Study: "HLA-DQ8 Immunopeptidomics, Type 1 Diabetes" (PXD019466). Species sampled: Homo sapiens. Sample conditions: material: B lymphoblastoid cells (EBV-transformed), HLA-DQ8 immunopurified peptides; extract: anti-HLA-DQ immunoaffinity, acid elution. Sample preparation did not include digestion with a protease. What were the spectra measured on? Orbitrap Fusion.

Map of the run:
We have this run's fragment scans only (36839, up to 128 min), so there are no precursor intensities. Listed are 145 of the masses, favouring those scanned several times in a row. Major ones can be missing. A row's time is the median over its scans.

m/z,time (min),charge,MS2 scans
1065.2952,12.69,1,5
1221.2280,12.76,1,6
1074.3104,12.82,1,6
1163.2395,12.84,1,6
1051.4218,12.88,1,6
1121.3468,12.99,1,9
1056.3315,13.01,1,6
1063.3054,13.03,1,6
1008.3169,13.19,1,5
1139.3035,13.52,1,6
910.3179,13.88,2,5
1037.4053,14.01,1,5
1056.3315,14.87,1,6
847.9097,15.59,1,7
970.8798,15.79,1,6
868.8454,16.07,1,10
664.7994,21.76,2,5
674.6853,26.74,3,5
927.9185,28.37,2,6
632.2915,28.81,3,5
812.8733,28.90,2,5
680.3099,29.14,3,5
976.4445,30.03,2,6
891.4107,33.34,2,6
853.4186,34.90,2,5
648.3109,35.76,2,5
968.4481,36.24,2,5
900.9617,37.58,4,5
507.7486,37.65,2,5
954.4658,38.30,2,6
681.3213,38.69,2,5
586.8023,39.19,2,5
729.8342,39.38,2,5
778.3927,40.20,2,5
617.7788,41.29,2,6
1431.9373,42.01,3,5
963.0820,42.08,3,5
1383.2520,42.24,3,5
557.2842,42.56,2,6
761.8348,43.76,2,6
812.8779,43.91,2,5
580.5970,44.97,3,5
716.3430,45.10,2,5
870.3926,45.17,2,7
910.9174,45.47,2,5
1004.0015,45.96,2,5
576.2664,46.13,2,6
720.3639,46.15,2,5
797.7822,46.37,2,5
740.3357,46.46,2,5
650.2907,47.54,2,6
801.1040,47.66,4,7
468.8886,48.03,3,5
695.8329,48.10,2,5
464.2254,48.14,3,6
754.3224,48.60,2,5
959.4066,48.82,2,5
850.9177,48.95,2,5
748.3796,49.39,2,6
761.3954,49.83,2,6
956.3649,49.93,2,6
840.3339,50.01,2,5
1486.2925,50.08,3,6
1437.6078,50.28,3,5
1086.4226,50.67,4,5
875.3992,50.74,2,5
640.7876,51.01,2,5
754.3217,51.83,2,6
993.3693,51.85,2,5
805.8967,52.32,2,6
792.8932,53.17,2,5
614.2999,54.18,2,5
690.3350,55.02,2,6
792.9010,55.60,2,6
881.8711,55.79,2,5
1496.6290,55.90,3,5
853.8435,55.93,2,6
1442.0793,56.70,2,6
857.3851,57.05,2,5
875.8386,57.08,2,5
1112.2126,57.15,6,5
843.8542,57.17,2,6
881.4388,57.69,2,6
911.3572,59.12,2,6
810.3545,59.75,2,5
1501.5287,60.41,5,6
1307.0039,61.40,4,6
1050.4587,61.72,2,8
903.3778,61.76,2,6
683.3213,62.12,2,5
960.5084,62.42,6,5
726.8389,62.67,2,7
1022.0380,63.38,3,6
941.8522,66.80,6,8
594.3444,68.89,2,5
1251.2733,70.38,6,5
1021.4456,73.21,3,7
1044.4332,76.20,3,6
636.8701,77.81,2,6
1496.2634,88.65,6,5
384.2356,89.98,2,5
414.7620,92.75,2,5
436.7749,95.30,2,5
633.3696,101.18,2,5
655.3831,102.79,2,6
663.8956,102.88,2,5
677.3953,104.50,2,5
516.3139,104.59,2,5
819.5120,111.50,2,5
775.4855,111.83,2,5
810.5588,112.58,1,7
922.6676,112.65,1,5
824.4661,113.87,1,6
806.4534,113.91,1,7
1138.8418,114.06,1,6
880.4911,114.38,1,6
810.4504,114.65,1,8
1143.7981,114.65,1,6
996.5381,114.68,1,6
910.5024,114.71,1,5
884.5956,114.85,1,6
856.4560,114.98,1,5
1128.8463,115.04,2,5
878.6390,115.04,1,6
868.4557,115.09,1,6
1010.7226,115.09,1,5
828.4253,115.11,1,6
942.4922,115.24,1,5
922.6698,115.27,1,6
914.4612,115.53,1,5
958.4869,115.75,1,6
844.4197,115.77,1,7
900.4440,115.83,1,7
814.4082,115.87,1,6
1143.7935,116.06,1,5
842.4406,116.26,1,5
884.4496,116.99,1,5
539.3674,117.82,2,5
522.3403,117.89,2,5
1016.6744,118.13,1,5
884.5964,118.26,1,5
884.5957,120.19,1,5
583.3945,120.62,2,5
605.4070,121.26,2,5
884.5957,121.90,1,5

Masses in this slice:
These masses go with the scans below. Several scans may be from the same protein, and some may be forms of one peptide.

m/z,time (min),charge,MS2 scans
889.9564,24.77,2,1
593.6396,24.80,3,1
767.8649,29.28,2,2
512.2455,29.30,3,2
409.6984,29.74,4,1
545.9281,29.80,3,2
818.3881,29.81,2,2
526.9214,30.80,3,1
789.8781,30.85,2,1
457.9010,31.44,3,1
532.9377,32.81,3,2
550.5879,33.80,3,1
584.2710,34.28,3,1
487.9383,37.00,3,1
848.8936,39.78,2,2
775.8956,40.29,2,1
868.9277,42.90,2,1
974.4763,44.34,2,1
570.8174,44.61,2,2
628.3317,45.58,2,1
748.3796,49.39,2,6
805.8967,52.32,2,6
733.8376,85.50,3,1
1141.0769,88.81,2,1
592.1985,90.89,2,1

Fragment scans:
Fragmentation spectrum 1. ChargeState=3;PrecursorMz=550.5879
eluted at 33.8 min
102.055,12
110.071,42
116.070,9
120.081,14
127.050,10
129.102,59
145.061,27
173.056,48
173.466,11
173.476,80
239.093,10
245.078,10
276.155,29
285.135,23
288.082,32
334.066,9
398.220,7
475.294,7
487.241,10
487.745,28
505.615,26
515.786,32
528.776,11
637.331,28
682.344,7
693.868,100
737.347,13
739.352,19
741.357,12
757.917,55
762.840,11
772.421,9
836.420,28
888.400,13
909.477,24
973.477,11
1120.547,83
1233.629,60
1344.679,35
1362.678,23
Putative peptide: DGDEIFHVDM(ox)AKKE (99%)
Peak labels:
  102.055 imm E
  110.071 imm H
  120.081 imm F
  145.061 a2
  173.056 b2
  245.078 internal DE
  276.155 y2
  285.135 internal FH
  288.082 b3
  398.220 internal IFH
  487.241 y8++
  737.347 y6
  739.352 y12++
  772.421 y7-CH4SO
  836.420 y7
  909.477 y8-CH4SO
  973.477 y8
  1120.547 y9
  1233.629 y10
  1362.678 y11

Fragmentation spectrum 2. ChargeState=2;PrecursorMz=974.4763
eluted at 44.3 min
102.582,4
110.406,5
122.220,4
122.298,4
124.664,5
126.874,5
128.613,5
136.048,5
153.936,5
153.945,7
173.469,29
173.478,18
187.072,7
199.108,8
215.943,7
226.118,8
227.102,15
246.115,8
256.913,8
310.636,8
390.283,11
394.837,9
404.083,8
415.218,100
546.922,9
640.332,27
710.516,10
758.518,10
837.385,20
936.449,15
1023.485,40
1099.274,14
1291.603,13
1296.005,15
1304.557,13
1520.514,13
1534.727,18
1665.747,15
Putative peptide: NPGERPADVSPTSPQPEGL (90%)
Peak labels:
  187.072 internal GE
  199.108 internal PT
  226.118 internal PQ
  227.102 internal PE
  415.218 y4
  640.332 y6
  837.385 b8
  936.449 b9
  1023.485 b10
  1291.603 b13-NH3

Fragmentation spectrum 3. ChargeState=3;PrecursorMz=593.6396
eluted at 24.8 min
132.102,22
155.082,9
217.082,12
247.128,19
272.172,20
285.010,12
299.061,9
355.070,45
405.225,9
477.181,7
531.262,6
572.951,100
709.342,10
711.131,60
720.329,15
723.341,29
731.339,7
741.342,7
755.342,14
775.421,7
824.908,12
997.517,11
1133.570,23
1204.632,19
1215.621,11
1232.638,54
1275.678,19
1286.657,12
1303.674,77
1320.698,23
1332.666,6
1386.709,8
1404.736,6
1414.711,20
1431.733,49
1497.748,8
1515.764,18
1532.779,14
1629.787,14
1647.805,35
Putative peptide: GPIHKNQKDDVAQTDL (99%)
Peak labels:
  132.102 y1
  155.082 b2
  217.082 internal TD
  247.128 y2
  405.225 b4
  775.421 b7
  1133.570 b10
  1215.621 b11-NH3
  1232.638 b11
  1275.678 a12
  1286.657 b12-NH3
  1303.674 b12
  1414.711 b13-NH3
  1431.733 b13
  1515.764 b14-NH3
  1532.779 b14
  1629.787 b15-H2O
  1647.805 b15

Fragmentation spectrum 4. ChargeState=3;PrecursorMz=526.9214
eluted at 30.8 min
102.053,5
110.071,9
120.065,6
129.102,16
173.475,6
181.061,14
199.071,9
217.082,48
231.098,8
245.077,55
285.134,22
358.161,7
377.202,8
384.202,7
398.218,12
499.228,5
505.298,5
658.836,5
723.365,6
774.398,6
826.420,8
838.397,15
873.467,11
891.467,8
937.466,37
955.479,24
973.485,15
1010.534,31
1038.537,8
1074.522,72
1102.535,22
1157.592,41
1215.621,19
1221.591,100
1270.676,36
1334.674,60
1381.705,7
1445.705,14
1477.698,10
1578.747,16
Putative peptide: DEIFHVDM(ox)AKKET (99%)
Peak labels:
  102.053 y1-H2O
  110.071 imm H
  120.065 y1
  217.082 a2
  231.098 y2-H2O
  245.077 b2
  285.134 internal FH
  358.161 b3
  377.202 y3
  384.202 internal FHV
  398.218 internal IFH
  499.228 internal FHVD
  505.298 y4
  658.836 y11-H2O++
  723.365 y6
  774.398 y7-CH4SO
  838.397 y7
  873.467 y8-CH4SO
  937.466 y8
  1074.522 y9
  1157.592 y10-CH4SO
  1221.591 y10
  1270.676 y11-CH4SO
  1334.674 y11
  1445.705 y12-H2O
  1578.747 parent

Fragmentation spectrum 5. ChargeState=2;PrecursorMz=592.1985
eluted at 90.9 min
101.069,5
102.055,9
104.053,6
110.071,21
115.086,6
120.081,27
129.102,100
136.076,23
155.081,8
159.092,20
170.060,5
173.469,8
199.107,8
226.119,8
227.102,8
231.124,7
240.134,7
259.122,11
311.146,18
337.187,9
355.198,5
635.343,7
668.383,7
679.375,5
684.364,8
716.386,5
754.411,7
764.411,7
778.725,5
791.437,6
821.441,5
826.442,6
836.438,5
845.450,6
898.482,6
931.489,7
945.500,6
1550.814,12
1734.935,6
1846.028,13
Putative peptide: no reliable match

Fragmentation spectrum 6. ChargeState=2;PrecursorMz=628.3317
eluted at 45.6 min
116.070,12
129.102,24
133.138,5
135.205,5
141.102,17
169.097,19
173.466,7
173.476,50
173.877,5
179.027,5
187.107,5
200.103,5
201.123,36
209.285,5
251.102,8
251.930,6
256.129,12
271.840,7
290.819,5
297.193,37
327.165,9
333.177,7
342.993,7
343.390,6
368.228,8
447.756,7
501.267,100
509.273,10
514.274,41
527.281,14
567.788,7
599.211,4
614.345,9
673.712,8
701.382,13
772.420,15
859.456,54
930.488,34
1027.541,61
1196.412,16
Putative peptide: DLPASASLPAKAD (99%)
Peak labels:
  141.102 internal PA-CO
  169.097 internal PA
  201.123 a2
  256.129 internal PAS
  297.193 internal PAK
  327.165 internal PASA
  333.177 y3
  368.228 internal PAKA
  501.267 y5
  514.274 y11++
  527.281 internal PASASL
  614.345 y6
  701.382 y7
  772.420 y8
  859.456 y9
  930.488 y10
  1027.541 y11

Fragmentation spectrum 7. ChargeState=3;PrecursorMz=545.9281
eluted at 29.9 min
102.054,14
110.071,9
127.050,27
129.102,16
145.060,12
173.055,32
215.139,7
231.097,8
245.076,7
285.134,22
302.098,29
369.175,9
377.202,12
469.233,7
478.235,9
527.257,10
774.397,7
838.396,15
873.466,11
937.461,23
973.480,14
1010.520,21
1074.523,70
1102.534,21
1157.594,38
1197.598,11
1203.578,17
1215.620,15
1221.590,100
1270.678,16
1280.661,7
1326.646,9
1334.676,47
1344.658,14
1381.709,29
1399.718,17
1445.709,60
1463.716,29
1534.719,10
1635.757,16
Compared with scan 4, this peptide measures about 57.02 Da heavier. The peaks in common include scan 4's y3, y7, y8, y9, y10 and y11. Shifted by that mass: that scan's b2 to 302.098 (b3 here).
Putative peptide: GDEIFHVDM(ox)AKKET (99%)
Peak labels:
  102.054 y1-H2O
  110.071 imm H
  145.060 a2
  173.055 b2
  231.097 y2-H2O
  245.076 internal DE
  285.134 internal FH
  302.098 b3
  377.202 y3
  469.233 y8++
  527.257 internal EIFH
  774.397 y7-CH4SO
  838.396 y7
  873.466 y8-CH4SO
  937.461 y8
  1010.520 y9-CH4SO
  1074.523 y9
  1157.594 y10-CH4SO
  1203.578 y10-H2O
  1221.590 y10
  1270.678 y11-CH4SO
  1334.676 y11
  1399.718 y12-CH4SO
  1445.709 y12-H2O
  1463.716 y12
  1635.757 parent

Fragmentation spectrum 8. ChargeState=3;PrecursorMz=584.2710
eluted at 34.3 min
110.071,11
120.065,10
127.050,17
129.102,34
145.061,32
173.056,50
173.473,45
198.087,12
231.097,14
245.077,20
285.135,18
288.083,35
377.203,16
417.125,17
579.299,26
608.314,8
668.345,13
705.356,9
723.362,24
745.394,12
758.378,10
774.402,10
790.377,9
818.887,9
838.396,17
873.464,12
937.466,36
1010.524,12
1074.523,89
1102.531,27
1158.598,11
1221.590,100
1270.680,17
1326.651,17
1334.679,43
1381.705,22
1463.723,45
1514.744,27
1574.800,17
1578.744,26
Compared with scan 1, the neutral mass is about 101.05 Da heavier. The peaks in common include scan 1's b2 and b3. Moved by the same mass: scan 1's y2 to 377.203 (y3 here), y6 to 838.396 (y7 here), y7 to 937.466 (y8 here), y8 to 1074.523 (y9 here), y9 to 1221.590 (y10 here).
Putative peptide: DGDEIFHVDM(ox)AKKET (99%)
Peak labels:
  110.071 imm H
  120.065 y1
  145.061 a2
  173.056 b2
  231.097 y2-H2O
  245.077 internal DE
  285.135 internal FH
  288.083 b3
  377.203 y3
  417.125 b4
  705.356 y6-H2O
  774.402 y7-CH4SO
  838.396 y7
  873.464 y8-CH4SO
  937.466 y8
  1010.524 y9-CH4SO
  1074.523 y9
  1221.590 y10
  1270.680 y11-CH4SO
  1334.679 y11
  1463.723 y12
  1514.744 y13-CH4SO
  1578.744 y13

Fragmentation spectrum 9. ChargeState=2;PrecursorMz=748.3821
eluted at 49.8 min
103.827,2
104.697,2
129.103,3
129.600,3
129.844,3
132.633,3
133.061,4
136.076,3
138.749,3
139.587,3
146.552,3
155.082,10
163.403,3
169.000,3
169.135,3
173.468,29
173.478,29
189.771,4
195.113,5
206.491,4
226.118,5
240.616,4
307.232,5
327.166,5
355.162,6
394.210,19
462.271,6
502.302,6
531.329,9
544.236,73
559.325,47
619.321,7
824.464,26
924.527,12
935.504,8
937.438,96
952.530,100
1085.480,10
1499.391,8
Putative peptide: GPPPPLPPAQPGAEGGG (90%)
Peak labels:
  133.061 y2
  155.082 b2
  195.113 internal PP
  226.118 internal QP
  355.162 internal PGAE
  394.210 internal PPAQ
  502.302 internal PPPPL
  531.329 a6
  544.236 y7
  559.325 b6
  824.464 b9
  924.527 a10
  935.504 b10-NH3
  937.438 y11
  952.530 b10

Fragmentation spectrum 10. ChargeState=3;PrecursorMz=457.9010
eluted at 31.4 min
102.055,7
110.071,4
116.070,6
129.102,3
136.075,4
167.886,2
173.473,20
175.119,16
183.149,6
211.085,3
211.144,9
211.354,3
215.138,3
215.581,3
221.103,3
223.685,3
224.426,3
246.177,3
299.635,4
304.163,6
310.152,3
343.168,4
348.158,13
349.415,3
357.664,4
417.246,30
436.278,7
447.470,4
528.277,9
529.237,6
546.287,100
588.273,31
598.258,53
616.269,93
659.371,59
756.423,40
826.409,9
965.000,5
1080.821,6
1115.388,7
Putative peptide: GREEGSPLELER (99%)
Peak labels:
  102.055 imm E
  175.119 y1
  183.149 internal PL-CO
  211.144 internal PL
  299.635 b6-H2O++
  304.163 y2
  343.168 b3
  348.158 b7-H2O++
  417.246 y3
  528.277 y4-H2O
  529.237 b5
  546.287 y4
  588.273 a6
  598.258 b6-H2O
  616.269 b6
  659.371 y5
  756.423 y6
  826.409 b8

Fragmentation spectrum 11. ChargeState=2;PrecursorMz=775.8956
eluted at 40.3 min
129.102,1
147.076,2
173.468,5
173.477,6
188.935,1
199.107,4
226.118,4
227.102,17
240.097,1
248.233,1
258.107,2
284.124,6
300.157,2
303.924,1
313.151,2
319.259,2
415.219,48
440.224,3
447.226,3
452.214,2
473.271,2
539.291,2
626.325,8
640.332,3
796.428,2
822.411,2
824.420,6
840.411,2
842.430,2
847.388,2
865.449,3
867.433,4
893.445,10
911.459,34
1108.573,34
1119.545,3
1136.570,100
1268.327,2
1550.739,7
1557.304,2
Relative to scan 2, this peptide measures about 397.16 Da lighter. The peaks in common include that scan's y4 and y6. Shifted by that mass: scan 2's b8 to 440.224 (b4 here), b9 to 539.291 (b5 here), b10 to 626.325 (b6 here).
Putative peptide: RPADVSPTSPQPEGL (90%)
Peak labels:
  199.107 internal PT
  226.118 internal PQ
  227.102 internal PE
  284.124 internal PAD
  300.157 y3-H2O
  313.151 internal SPQ
  415.219 y4
  440.224 b4
  447.226 b9-H2O++
  452.214 internal PQPE
  539.291 b5
  626.325 b6
  640.332 y6
  796.428 a8
  824.420 b8
  893.445 b9-H2O
  911.459 b9
  1108.573 a11
  1119.545 b11-NH3
  1136.570 b11

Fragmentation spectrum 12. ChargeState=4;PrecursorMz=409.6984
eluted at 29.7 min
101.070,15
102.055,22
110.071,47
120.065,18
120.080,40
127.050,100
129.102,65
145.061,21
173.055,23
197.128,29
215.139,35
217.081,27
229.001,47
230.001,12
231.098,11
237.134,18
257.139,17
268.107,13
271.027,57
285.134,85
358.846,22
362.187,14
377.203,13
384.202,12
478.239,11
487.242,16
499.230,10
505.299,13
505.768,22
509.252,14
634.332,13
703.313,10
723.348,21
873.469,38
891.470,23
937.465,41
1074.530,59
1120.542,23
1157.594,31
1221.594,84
Same neutral mass as scan 7, at another charge and at about the same time. The peaks in common include that scan's b2, y3, y8, y9 and y10.
Putative peptide: GDEIFHVDM(ox)AKKET (99%)
Peak labels:
  102.055 y1-H2O
  110.071 imm H
  120.065 y1
  120.080 imm F
  145.061 a2
  173.055 b2
  231.098 y2-H2O
  358.846 y9+++
  362.187 y6++
  377.203 y3
  384.202 internal FHV
  499.230 internal FHVD
  505.299 y4
  873.469 y8-CH4SO
  937.465 y8
  1074.530 y9
  1157.594 y10-CH4SO
  1221.594 y10

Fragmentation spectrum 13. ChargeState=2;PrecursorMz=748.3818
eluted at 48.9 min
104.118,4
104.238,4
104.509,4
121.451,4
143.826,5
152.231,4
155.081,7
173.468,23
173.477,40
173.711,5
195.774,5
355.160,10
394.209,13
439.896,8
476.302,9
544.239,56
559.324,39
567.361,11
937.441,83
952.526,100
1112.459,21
The same precursor as scan 9. Shared peaks include scan 9's b2, b6, b10, y7 and y11.
Putative peptide: GPPPPLPPAQPGAEGGG (60%)
Peak labels:
  155.081 b2
  355.160 internal PGAE
  394.209 internal PPAQ
  544.239 y7
  559.324 b6
  937.441 y11
  952.526 b10

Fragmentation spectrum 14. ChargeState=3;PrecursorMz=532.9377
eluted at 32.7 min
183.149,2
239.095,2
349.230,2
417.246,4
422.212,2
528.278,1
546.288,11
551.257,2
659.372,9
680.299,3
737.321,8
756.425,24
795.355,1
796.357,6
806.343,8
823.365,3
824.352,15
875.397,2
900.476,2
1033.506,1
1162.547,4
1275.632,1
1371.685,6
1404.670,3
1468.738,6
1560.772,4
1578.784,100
Compared with scan 10, the neutral mass is about 225.11 Da heavier. The peaks in common include that scan's y3, y4, y5 and y6.
Putative peptide: QPGREEGSPLELER (99%)
Peak labels:
  417.246 y3
  422.212 b4-NH3
  528.278 y4-H2O
  546.288 y4
  551.257 b5-NH3
  659.372 y5
  680.299 b6-NH3
  737.321 b7-NH3
  756.425 y6
  823.365 b8-H2O
  824.352 b8-NH3
  900.476 y8
  1033.506 b10-H2O
  1162.547 b11-H2O
  1275.632 b12-H2O
  1371.685 y12
  1404.670 b13-H2O
  1468.738 y13

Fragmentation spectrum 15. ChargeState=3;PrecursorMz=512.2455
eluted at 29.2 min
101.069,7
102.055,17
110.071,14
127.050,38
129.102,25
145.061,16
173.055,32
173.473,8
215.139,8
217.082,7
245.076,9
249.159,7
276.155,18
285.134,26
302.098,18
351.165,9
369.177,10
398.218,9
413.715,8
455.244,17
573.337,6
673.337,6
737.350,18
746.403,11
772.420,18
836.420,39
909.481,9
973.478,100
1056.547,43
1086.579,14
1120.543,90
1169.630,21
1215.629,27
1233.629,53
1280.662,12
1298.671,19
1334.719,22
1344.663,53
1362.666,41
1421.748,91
Against scan 7, the neutral mass is about 101.05 Da lighter. Shared peaks include scan 7's b2 and b3. Moved by the same mass: scan 7's y3 to 276.155 (y2 here), y7 to 737.350 (y6 here), y8 to 836.420 (y7 here), y9 to 973.478 (y8 here), y10 to 1120.543 (y9 here).
Putative peptide: GDEIFHVDM(ox)AKKE (99%)
Peak labels:
  102.055 imm E
  110.071 imm H
  145.061 a2
  173.055 b2
  217.082 internal DE-CO
  245.076 internal DE
  276.155 y2
  285.134 internal FH
  302.098 b3
  369.177 y6++
  398.218 internal IFH
  737.350 y6
  772.420 y7-CH4SO
  836.420 y7
  909.481 y8-CH4SO
  973.478 y8
  1056.547 y9-CH4SO
  1120.543 y9
  1169.630 y10-CH4SO
  1233.629 y10
  1298.671 y11-CH4SO
  1344.663 y11-H2O
  1362.666 y11

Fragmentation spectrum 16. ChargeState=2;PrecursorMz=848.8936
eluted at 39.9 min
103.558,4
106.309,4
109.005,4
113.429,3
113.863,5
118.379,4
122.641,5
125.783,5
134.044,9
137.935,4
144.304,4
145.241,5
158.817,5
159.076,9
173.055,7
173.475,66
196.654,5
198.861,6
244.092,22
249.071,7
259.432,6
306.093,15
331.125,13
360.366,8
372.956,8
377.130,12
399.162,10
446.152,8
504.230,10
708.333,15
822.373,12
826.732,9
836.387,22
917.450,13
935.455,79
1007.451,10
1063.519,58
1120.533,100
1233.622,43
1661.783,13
Putative peptide: LPGSHSEAGVQGLSAGDD (99%)
Peak labels:
  134.044 y1
  159.076 internal SA
  173.055 internal GD
  244.092 internal AGD
  249.071 y2
  306.093 y3
  331.125 internal SAGD
  377.130 y4
  446.152 y5-H2O
  708.333 b7
  836.387 b9
  917.450 b10-H2O
  935.455 b10
  1063.519 b11
  1120.533 b12
  1233.622 b13

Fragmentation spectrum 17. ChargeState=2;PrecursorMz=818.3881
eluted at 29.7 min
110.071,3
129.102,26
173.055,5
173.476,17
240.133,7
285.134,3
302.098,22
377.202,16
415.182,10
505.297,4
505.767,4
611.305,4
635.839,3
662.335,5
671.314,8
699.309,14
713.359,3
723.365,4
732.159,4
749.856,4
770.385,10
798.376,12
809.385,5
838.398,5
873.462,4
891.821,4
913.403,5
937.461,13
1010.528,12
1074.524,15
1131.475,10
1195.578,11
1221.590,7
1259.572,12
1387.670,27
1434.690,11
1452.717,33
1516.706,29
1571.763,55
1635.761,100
The same neutral mass as scan 7, at another charge and at about the same time. The peaks in common include scan 7's b2, b3, y3, y7, y8, y9 and y10.
Putative peptide: GDEIFHVDM(ox)AKKET (99%)
Peak labels:
  110.071 imm H
  173.055 b2
  285.134 internal FH
  302.098 b3
  377.202 y3
  415.182 b4
  505.297 y4
  611.305 y10++
  671.314 a6
  699.309 b6
  723.365 y6
  749.856 b13-H2O++
  770.385 a7
  798.376 b7
  809.385 parent-H2O++
  838.398 y7
  873.462 y8-CH4SO
  913.403 b8
  937.461 y8
  1010.528 y9-CH4SO
  1074.524 y9
  1131.475 b10
  1195.578 b11-CH4SO
  1221.590 y10
  1259.572 b11
  1387.670 b12
  1452.717 b13-CH4SO
  1516.706 b13
  1635.761 parent

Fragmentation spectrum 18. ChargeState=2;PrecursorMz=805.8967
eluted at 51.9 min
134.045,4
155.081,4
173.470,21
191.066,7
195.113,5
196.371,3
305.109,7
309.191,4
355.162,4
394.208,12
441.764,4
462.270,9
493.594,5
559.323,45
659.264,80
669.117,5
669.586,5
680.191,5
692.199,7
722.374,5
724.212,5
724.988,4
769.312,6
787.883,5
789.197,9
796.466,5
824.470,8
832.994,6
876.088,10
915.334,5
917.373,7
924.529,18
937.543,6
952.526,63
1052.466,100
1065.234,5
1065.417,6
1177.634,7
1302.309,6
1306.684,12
Relative to scan 9, this peptide measures about 115.03 Da heavier. Shared peaks include that scan's b2, b6, b9 and b10. Moved by the same mass: scan 9's y7 to 659.264 (y8 here), y11 to 1052.466 (y12 here).
Putative peptide: GPPPPLPPAQPGAEGGGD (90%)
Peak labels:
  134.045 y1
  155.081 b2
  191.066 y2
  195.113 internal PP
  305.109 y4
  355.162 internal PGAE
  394.208 internal PPAQ
  559.323 b6
  659.264 y8
  769.312 y9-H2O
  796.466 a9
  824.470 b9
  924.529 a10
  952.526 b10
  1052.466 y12
  1177.634 b13
  1306.684 b14

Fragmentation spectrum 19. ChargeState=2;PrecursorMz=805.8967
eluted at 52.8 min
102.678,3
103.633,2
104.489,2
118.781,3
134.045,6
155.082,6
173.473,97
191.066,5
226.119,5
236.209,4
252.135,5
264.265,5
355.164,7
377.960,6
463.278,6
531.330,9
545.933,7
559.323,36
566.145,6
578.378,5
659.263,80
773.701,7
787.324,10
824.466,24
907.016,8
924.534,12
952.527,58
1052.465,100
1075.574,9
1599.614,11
Same precursor as scan 18. Shared peaks include that scan's b2, b6, b9, b10, y1, y2, y8 and y12.
Putative peptide: GPPPPLPPAQPGAEGGGD (90%)
Peak labels:
  134.045 y1
  155.082 b2
  191.066 y2
  226.119 internal QP
  252.135 b3
  355.164 internal PGAE
  531.330 a6
  559.323 b6
  659.263 y8
  787.324 y9
  824.466 b9
  924.534 a10
  952.527 b10
  1052.465 y12

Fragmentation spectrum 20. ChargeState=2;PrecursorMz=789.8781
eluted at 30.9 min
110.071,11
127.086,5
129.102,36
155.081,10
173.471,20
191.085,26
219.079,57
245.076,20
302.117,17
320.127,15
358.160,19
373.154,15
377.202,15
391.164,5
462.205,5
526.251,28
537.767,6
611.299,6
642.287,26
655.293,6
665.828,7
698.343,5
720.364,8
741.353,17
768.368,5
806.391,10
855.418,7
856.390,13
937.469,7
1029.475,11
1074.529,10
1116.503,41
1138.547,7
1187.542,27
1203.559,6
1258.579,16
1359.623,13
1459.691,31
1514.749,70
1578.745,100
Same neutral mass as scan 4, in a different charge state and at about the same time. Shared peaks include scan 4's b2, b3, y3, y8 and y9.
Putative peptide: DEIFHVDM(ox)AKKET (99%)
Peak labels:
  110.071 imm H
  245.076 b2
  358.160 b3
  377.202 y3
  537.767 y9++
  611.299 y10++
  642.287 b5
  665.828 b11++
  741.353 b6
  856.390 b7
  937.469 y8
  1074.529 y9
  1138.547 b10-CH4SO
  1459.691 b12
  1578.745 parent
Probable second peptide in the scan: M(ox)ATAASSSSLEKSYE [z=2] - b2 219.079, b3 320.127, b4 391.164, b5 462.205, y4 526.251, y5 655.293, y9 1029.475, y10 1116.503, y11 1187.542, y12 1258.579, y13 1359.623

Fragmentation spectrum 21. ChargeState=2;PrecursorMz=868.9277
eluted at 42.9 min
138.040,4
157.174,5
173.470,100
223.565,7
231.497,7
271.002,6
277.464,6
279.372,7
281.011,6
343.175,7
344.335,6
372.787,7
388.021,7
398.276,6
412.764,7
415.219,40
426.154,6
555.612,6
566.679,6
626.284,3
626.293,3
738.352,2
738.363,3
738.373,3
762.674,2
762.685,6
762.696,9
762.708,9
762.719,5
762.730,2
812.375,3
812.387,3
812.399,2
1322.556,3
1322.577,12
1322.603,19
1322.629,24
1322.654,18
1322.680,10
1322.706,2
Compared with scan 11, the neutral mass is about 186.06 Da heavier. Recurring here: that scan's y4. Moved by the same mass: scan 11's b4 to 626.293 (b6 here), b6 to 812.387 (b8 here), b11 to 1322.629 (b13 here).
Putative peptide: GERPADVSPTSPQPEGL (70%)
Peak labels:
  343.175 b3
  415.219 y4
  626.293 b6
  812.387 b8
  1322.629 b13

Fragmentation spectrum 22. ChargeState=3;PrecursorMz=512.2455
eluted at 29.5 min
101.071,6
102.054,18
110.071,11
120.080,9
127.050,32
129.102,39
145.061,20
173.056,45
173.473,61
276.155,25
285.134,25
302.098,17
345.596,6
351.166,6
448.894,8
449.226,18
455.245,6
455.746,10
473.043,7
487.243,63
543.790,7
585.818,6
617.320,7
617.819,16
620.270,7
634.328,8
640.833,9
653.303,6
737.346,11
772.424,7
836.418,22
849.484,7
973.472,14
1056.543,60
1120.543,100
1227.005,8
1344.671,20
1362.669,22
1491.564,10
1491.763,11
Same precursor as scan 15 and at about the same time. Shared peaks include scan 15's b2, b3, y2, y6, y7, y8, y9 and y11.
Putative peptide: GDEIFHVDM(ox)AKKE (99%)
Peak labels:
  102.054 imm E
  110.071 imm H
  120.080 imm F
  145.061 a2
  173.056 b2
  276.155 y2
  285.134 internal FH
  302.098 b3
  455.245 y8-CH4SO++
  487.243 y8++
  617.320 y10++
  737.346 y6
  772.424 y7-CH4SO
  836.418 y7
  973.472 y8
  1056.543 y9-CH4SO
  1120.543 y9
  1344.671 y11-H2O
  1362.669 y11

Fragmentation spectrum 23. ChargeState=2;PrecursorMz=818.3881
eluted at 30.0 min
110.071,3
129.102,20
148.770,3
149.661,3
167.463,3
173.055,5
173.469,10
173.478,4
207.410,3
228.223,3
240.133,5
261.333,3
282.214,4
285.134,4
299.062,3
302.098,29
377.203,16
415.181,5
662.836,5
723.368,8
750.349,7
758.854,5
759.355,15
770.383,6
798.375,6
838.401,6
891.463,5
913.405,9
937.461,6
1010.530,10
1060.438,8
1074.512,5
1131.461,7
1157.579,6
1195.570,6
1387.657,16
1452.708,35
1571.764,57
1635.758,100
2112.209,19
Same precursor as scan 17 and at about the same time. Shared peaks include scan 17's b8, b10, b12, y3, y6, y7, y8 and y9.
Putative peptide: GDEIFHVDM(ox)AKKET (99%)
Peak labels:
  110.071 imm H
  173.055 b2
  302.098 b3
  377.203 y3
  415.181 b4
  723.368 y6
  750.349 b13-NH3++
  758.854 b13++
  770.383 a7
  798.375 b7
  838.401 y7
  913.405 b8
  937.461 y8
  1010.530 y9-CH4SO
  1060.438 b9
  1074.512 y9
  1131.461 b10
  1195.570 b11-CH4SO
  1387.657 b12
  1452.708 b13-CH4SO
  1635.758 parent

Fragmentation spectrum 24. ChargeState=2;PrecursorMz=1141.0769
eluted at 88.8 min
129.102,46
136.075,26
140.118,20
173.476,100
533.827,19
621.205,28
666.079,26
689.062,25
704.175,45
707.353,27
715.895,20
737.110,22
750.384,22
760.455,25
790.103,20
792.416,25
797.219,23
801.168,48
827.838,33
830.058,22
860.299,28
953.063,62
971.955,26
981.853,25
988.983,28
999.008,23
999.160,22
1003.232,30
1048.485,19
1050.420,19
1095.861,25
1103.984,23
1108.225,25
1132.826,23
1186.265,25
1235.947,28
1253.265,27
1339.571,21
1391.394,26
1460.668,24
Putative peptide: unidentified

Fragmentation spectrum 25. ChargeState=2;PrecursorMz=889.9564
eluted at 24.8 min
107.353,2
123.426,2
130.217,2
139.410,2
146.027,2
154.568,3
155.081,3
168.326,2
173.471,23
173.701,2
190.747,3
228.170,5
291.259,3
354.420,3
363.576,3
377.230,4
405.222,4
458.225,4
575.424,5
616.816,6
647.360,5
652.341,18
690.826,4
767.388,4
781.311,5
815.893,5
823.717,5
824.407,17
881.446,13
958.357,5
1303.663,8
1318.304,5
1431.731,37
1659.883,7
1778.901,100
The same neutral mass as scan 3, in a different charge state and at about the same time. Shared peaks include scan 3's b2, b4, b12 and b13.
Putative peptide: GPIHKNQKDDVAQTDL (90%)
Peak labels:
  155.081 b2
  377.230 a4
  405.222 b4
  458.225 y4-H2O
  616.816 b11++
  647.360 b6
  652.341 b12++
  815.893 b15-NH3++
  824.407 b15++
  881.446 parent-NH3++
  1303.663 b12
  1431.731 b13
  1778.901 parent

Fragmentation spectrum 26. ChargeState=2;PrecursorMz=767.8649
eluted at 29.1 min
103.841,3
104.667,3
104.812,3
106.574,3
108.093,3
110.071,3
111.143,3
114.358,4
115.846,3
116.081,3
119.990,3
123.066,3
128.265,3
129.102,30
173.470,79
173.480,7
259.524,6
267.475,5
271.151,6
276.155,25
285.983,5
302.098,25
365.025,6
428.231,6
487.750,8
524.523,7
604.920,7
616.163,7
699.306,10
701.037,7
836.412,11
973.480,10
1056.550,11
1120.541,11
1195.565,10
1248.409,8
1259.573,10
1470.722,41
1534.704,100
Same neutral mass as scan 15, in a different charge state and at about the same time. Recurring here: that scan's b3, y2, y7, y8 and y9.
Putative peptide: GDEIFHVDM(ox)AKKE (90%)
Peak labels:
  110.071 imm H
  276.155 y2
  302.098 b3
  699.306 b6
  836.412 y7
  973.480 y8
  1056.550 y9-CH4SO
  1120.541 y9
  1195.565 b11-CH4SO
  1259.573 b11

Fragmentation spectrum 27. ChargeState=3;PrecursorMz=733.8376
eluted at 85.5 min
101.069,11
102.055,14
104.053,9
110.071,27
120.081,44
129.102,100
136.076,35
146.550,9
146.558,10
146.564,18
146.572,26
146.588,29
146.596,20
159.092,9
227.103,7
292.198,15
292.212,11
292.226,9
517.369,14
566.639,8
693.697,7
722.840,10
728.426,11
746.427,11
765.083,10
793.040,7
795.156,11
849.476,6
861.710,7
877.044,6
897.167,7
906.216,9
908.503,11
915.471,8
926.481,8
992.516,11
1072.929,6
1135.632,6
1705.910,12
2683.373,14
Putative peptide: unassigned

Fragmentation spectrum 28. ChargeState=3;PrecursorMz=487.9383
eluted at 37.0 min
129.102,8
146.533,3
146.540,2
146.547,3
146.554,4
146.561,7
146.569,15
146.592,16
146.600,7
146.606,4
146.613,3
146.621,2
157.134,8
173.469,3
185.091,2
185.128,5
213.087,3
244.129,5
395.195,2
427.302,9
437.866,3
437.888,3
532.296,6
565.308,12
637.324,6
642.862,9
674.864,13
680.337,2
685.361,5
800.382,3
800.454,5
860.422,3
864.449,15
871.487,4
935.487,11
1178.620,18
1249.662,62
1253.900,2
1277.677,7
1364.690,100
Putative peptide: IAVDKANLEIM(ox)TK (99%)
Peak labels:
  129.102 y1-H2O
  157.134 a2
  185.128 b2
  395.195 y3
  532.296 y9++
  637.324 y5
  642.862 y12-CH4SO++
  674.864 y12++
  800.454 y7-CH4SO
  864.449 y7
  871.487 y8-CH4SO
  935.487 y8
  1178.620 y10
  1277.677 y11

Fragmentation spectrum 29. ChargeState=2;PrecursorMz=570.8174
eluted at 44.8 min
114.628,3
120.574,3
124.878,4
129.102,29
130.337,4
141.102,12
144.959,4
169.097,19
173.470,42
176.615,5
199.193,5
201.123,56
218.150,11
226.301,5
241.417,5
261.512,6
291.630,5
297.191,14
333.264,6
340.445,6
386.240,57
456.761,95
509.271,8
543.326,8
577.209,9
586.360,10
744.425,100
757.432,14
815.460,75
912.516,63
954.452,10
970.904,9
Relative to scan 6, this peptide measures about 115.03 Da lighter. Shifted by that mass: that scan's y3 to 218.150 (y2 here), y5 to 386.240 (y4 here), y7 to 586.360 (y6 here), y9 to 744.425 (y8 here), y10 to 815.460 (y9 here).
Putative peptide: DLPASASLPAKA (99%)
Peak labels:
  141.102 internal PA-CO
  169.097 internal PA
  201.123 a2
  218.150 y2
  297.191 internal PAK
  386.240 y4
  456.761 y10++
  586.360 y6
  744.425 y8
  815.460 y9
  912.516 y10

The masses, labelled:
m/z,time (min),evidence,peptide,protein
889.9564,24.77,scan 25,GPIHKNQKDDVAQTDL,SLC3A2
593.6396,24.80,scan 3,GPIHKNQKDDVAQTDL,SLC3A2
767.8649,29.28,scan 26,GDEIFHVDM(ox)AKKE,HLA-DRA
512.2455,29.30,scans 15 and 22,GDEIFHVDM(ox)AKKE,HLA-DRA
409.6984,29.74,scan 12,GDEIFHVDM(ox)AKKET,HLA-DRA
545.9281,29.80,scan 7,GDEIFHVDM(ox)AKKET,HLA-DRA
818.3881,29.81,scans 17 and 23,GDEIFHVDM(ox)AKKET,HLA-DRA
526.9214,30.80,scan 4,DEIFHVDM(ox)AKKET,HLA-DRA
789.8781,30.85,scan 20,DEIFHVDM(ox)AKKET,HLA-DRA
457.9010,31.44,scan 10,GREEGSPLELER,SLC3A2
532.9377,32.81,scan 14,QPGREEGSPLELER,SLC3A2
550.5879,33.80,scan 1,DGDEIFHVDM(ox)AKKE,HLA-DRA
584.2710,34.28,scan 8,DGDEIFHVDM(ox)AKKET,HLA-DRA
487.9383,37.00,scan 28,IAVDKANLEIM(ox)TK,HLA-DRA
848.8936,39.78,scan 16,LPGSHSEAGVQGLSAGDD,SLC3A2
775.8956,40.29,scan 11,RPADVSPTSPQPEGL,CSF2RB
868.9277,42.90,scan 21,GERPADVSPTSPQPEGL (uncertain),"CSF2RB, if the peptide is right"
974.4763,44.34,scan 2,NPGERPADVSPTSPQPEGL,CSF2RB
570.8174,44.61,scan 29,DLPASASLPAKA,SLC3A2
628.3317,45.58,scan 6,DLPASASLPAKAD,SLC3A2
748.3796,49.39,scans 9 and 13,GPPPPLPPAQPGAEGGG,ATAD3A (or a close relative)
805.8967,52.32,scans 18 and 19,GPPPPLPPAQPGAEGGGD,ATAD3A (or a close relative)
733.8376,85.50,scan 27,unlabelled,-
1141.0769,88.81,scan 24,unlabelled,-
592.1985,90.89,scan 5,unlabelled,-

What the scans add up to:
- Scans 1, 4, 7, 8, 12, 15, 17, 20, 22, 23, 26 and 28: 6 peptides of HLA class II histocompatibility antigen, DR alpha chain (HLA-DRA, P01903). These scans cover residues 52-66 and 88-100 of its 254 residues.
- Scans 2 and 11: 2 peptides of Cytokine receptor common subunit beta (CSF2RB, P32927). These scans cover residues 795-813 of its 897 residues. Scan 21 may belong here too.
- Scans 3, 6, 10, 14, 16, 25 and 29: 6 peptides of Amino acid transporter heavy chain SLC3A2 (SLC3A2, P08195). These scans cover residues 19-36, 262-277, 582-594 and 600-613 of its 630 residues.
- Scans 9, 18 and 19: 2 peptides of ATPase family AAA domain-containing protein 3A (ATAD3A, Q9NVI7). These scans cover residues 17-34 of its 586 residues. Each could also come from a close relative. Scan 13 may belong here too.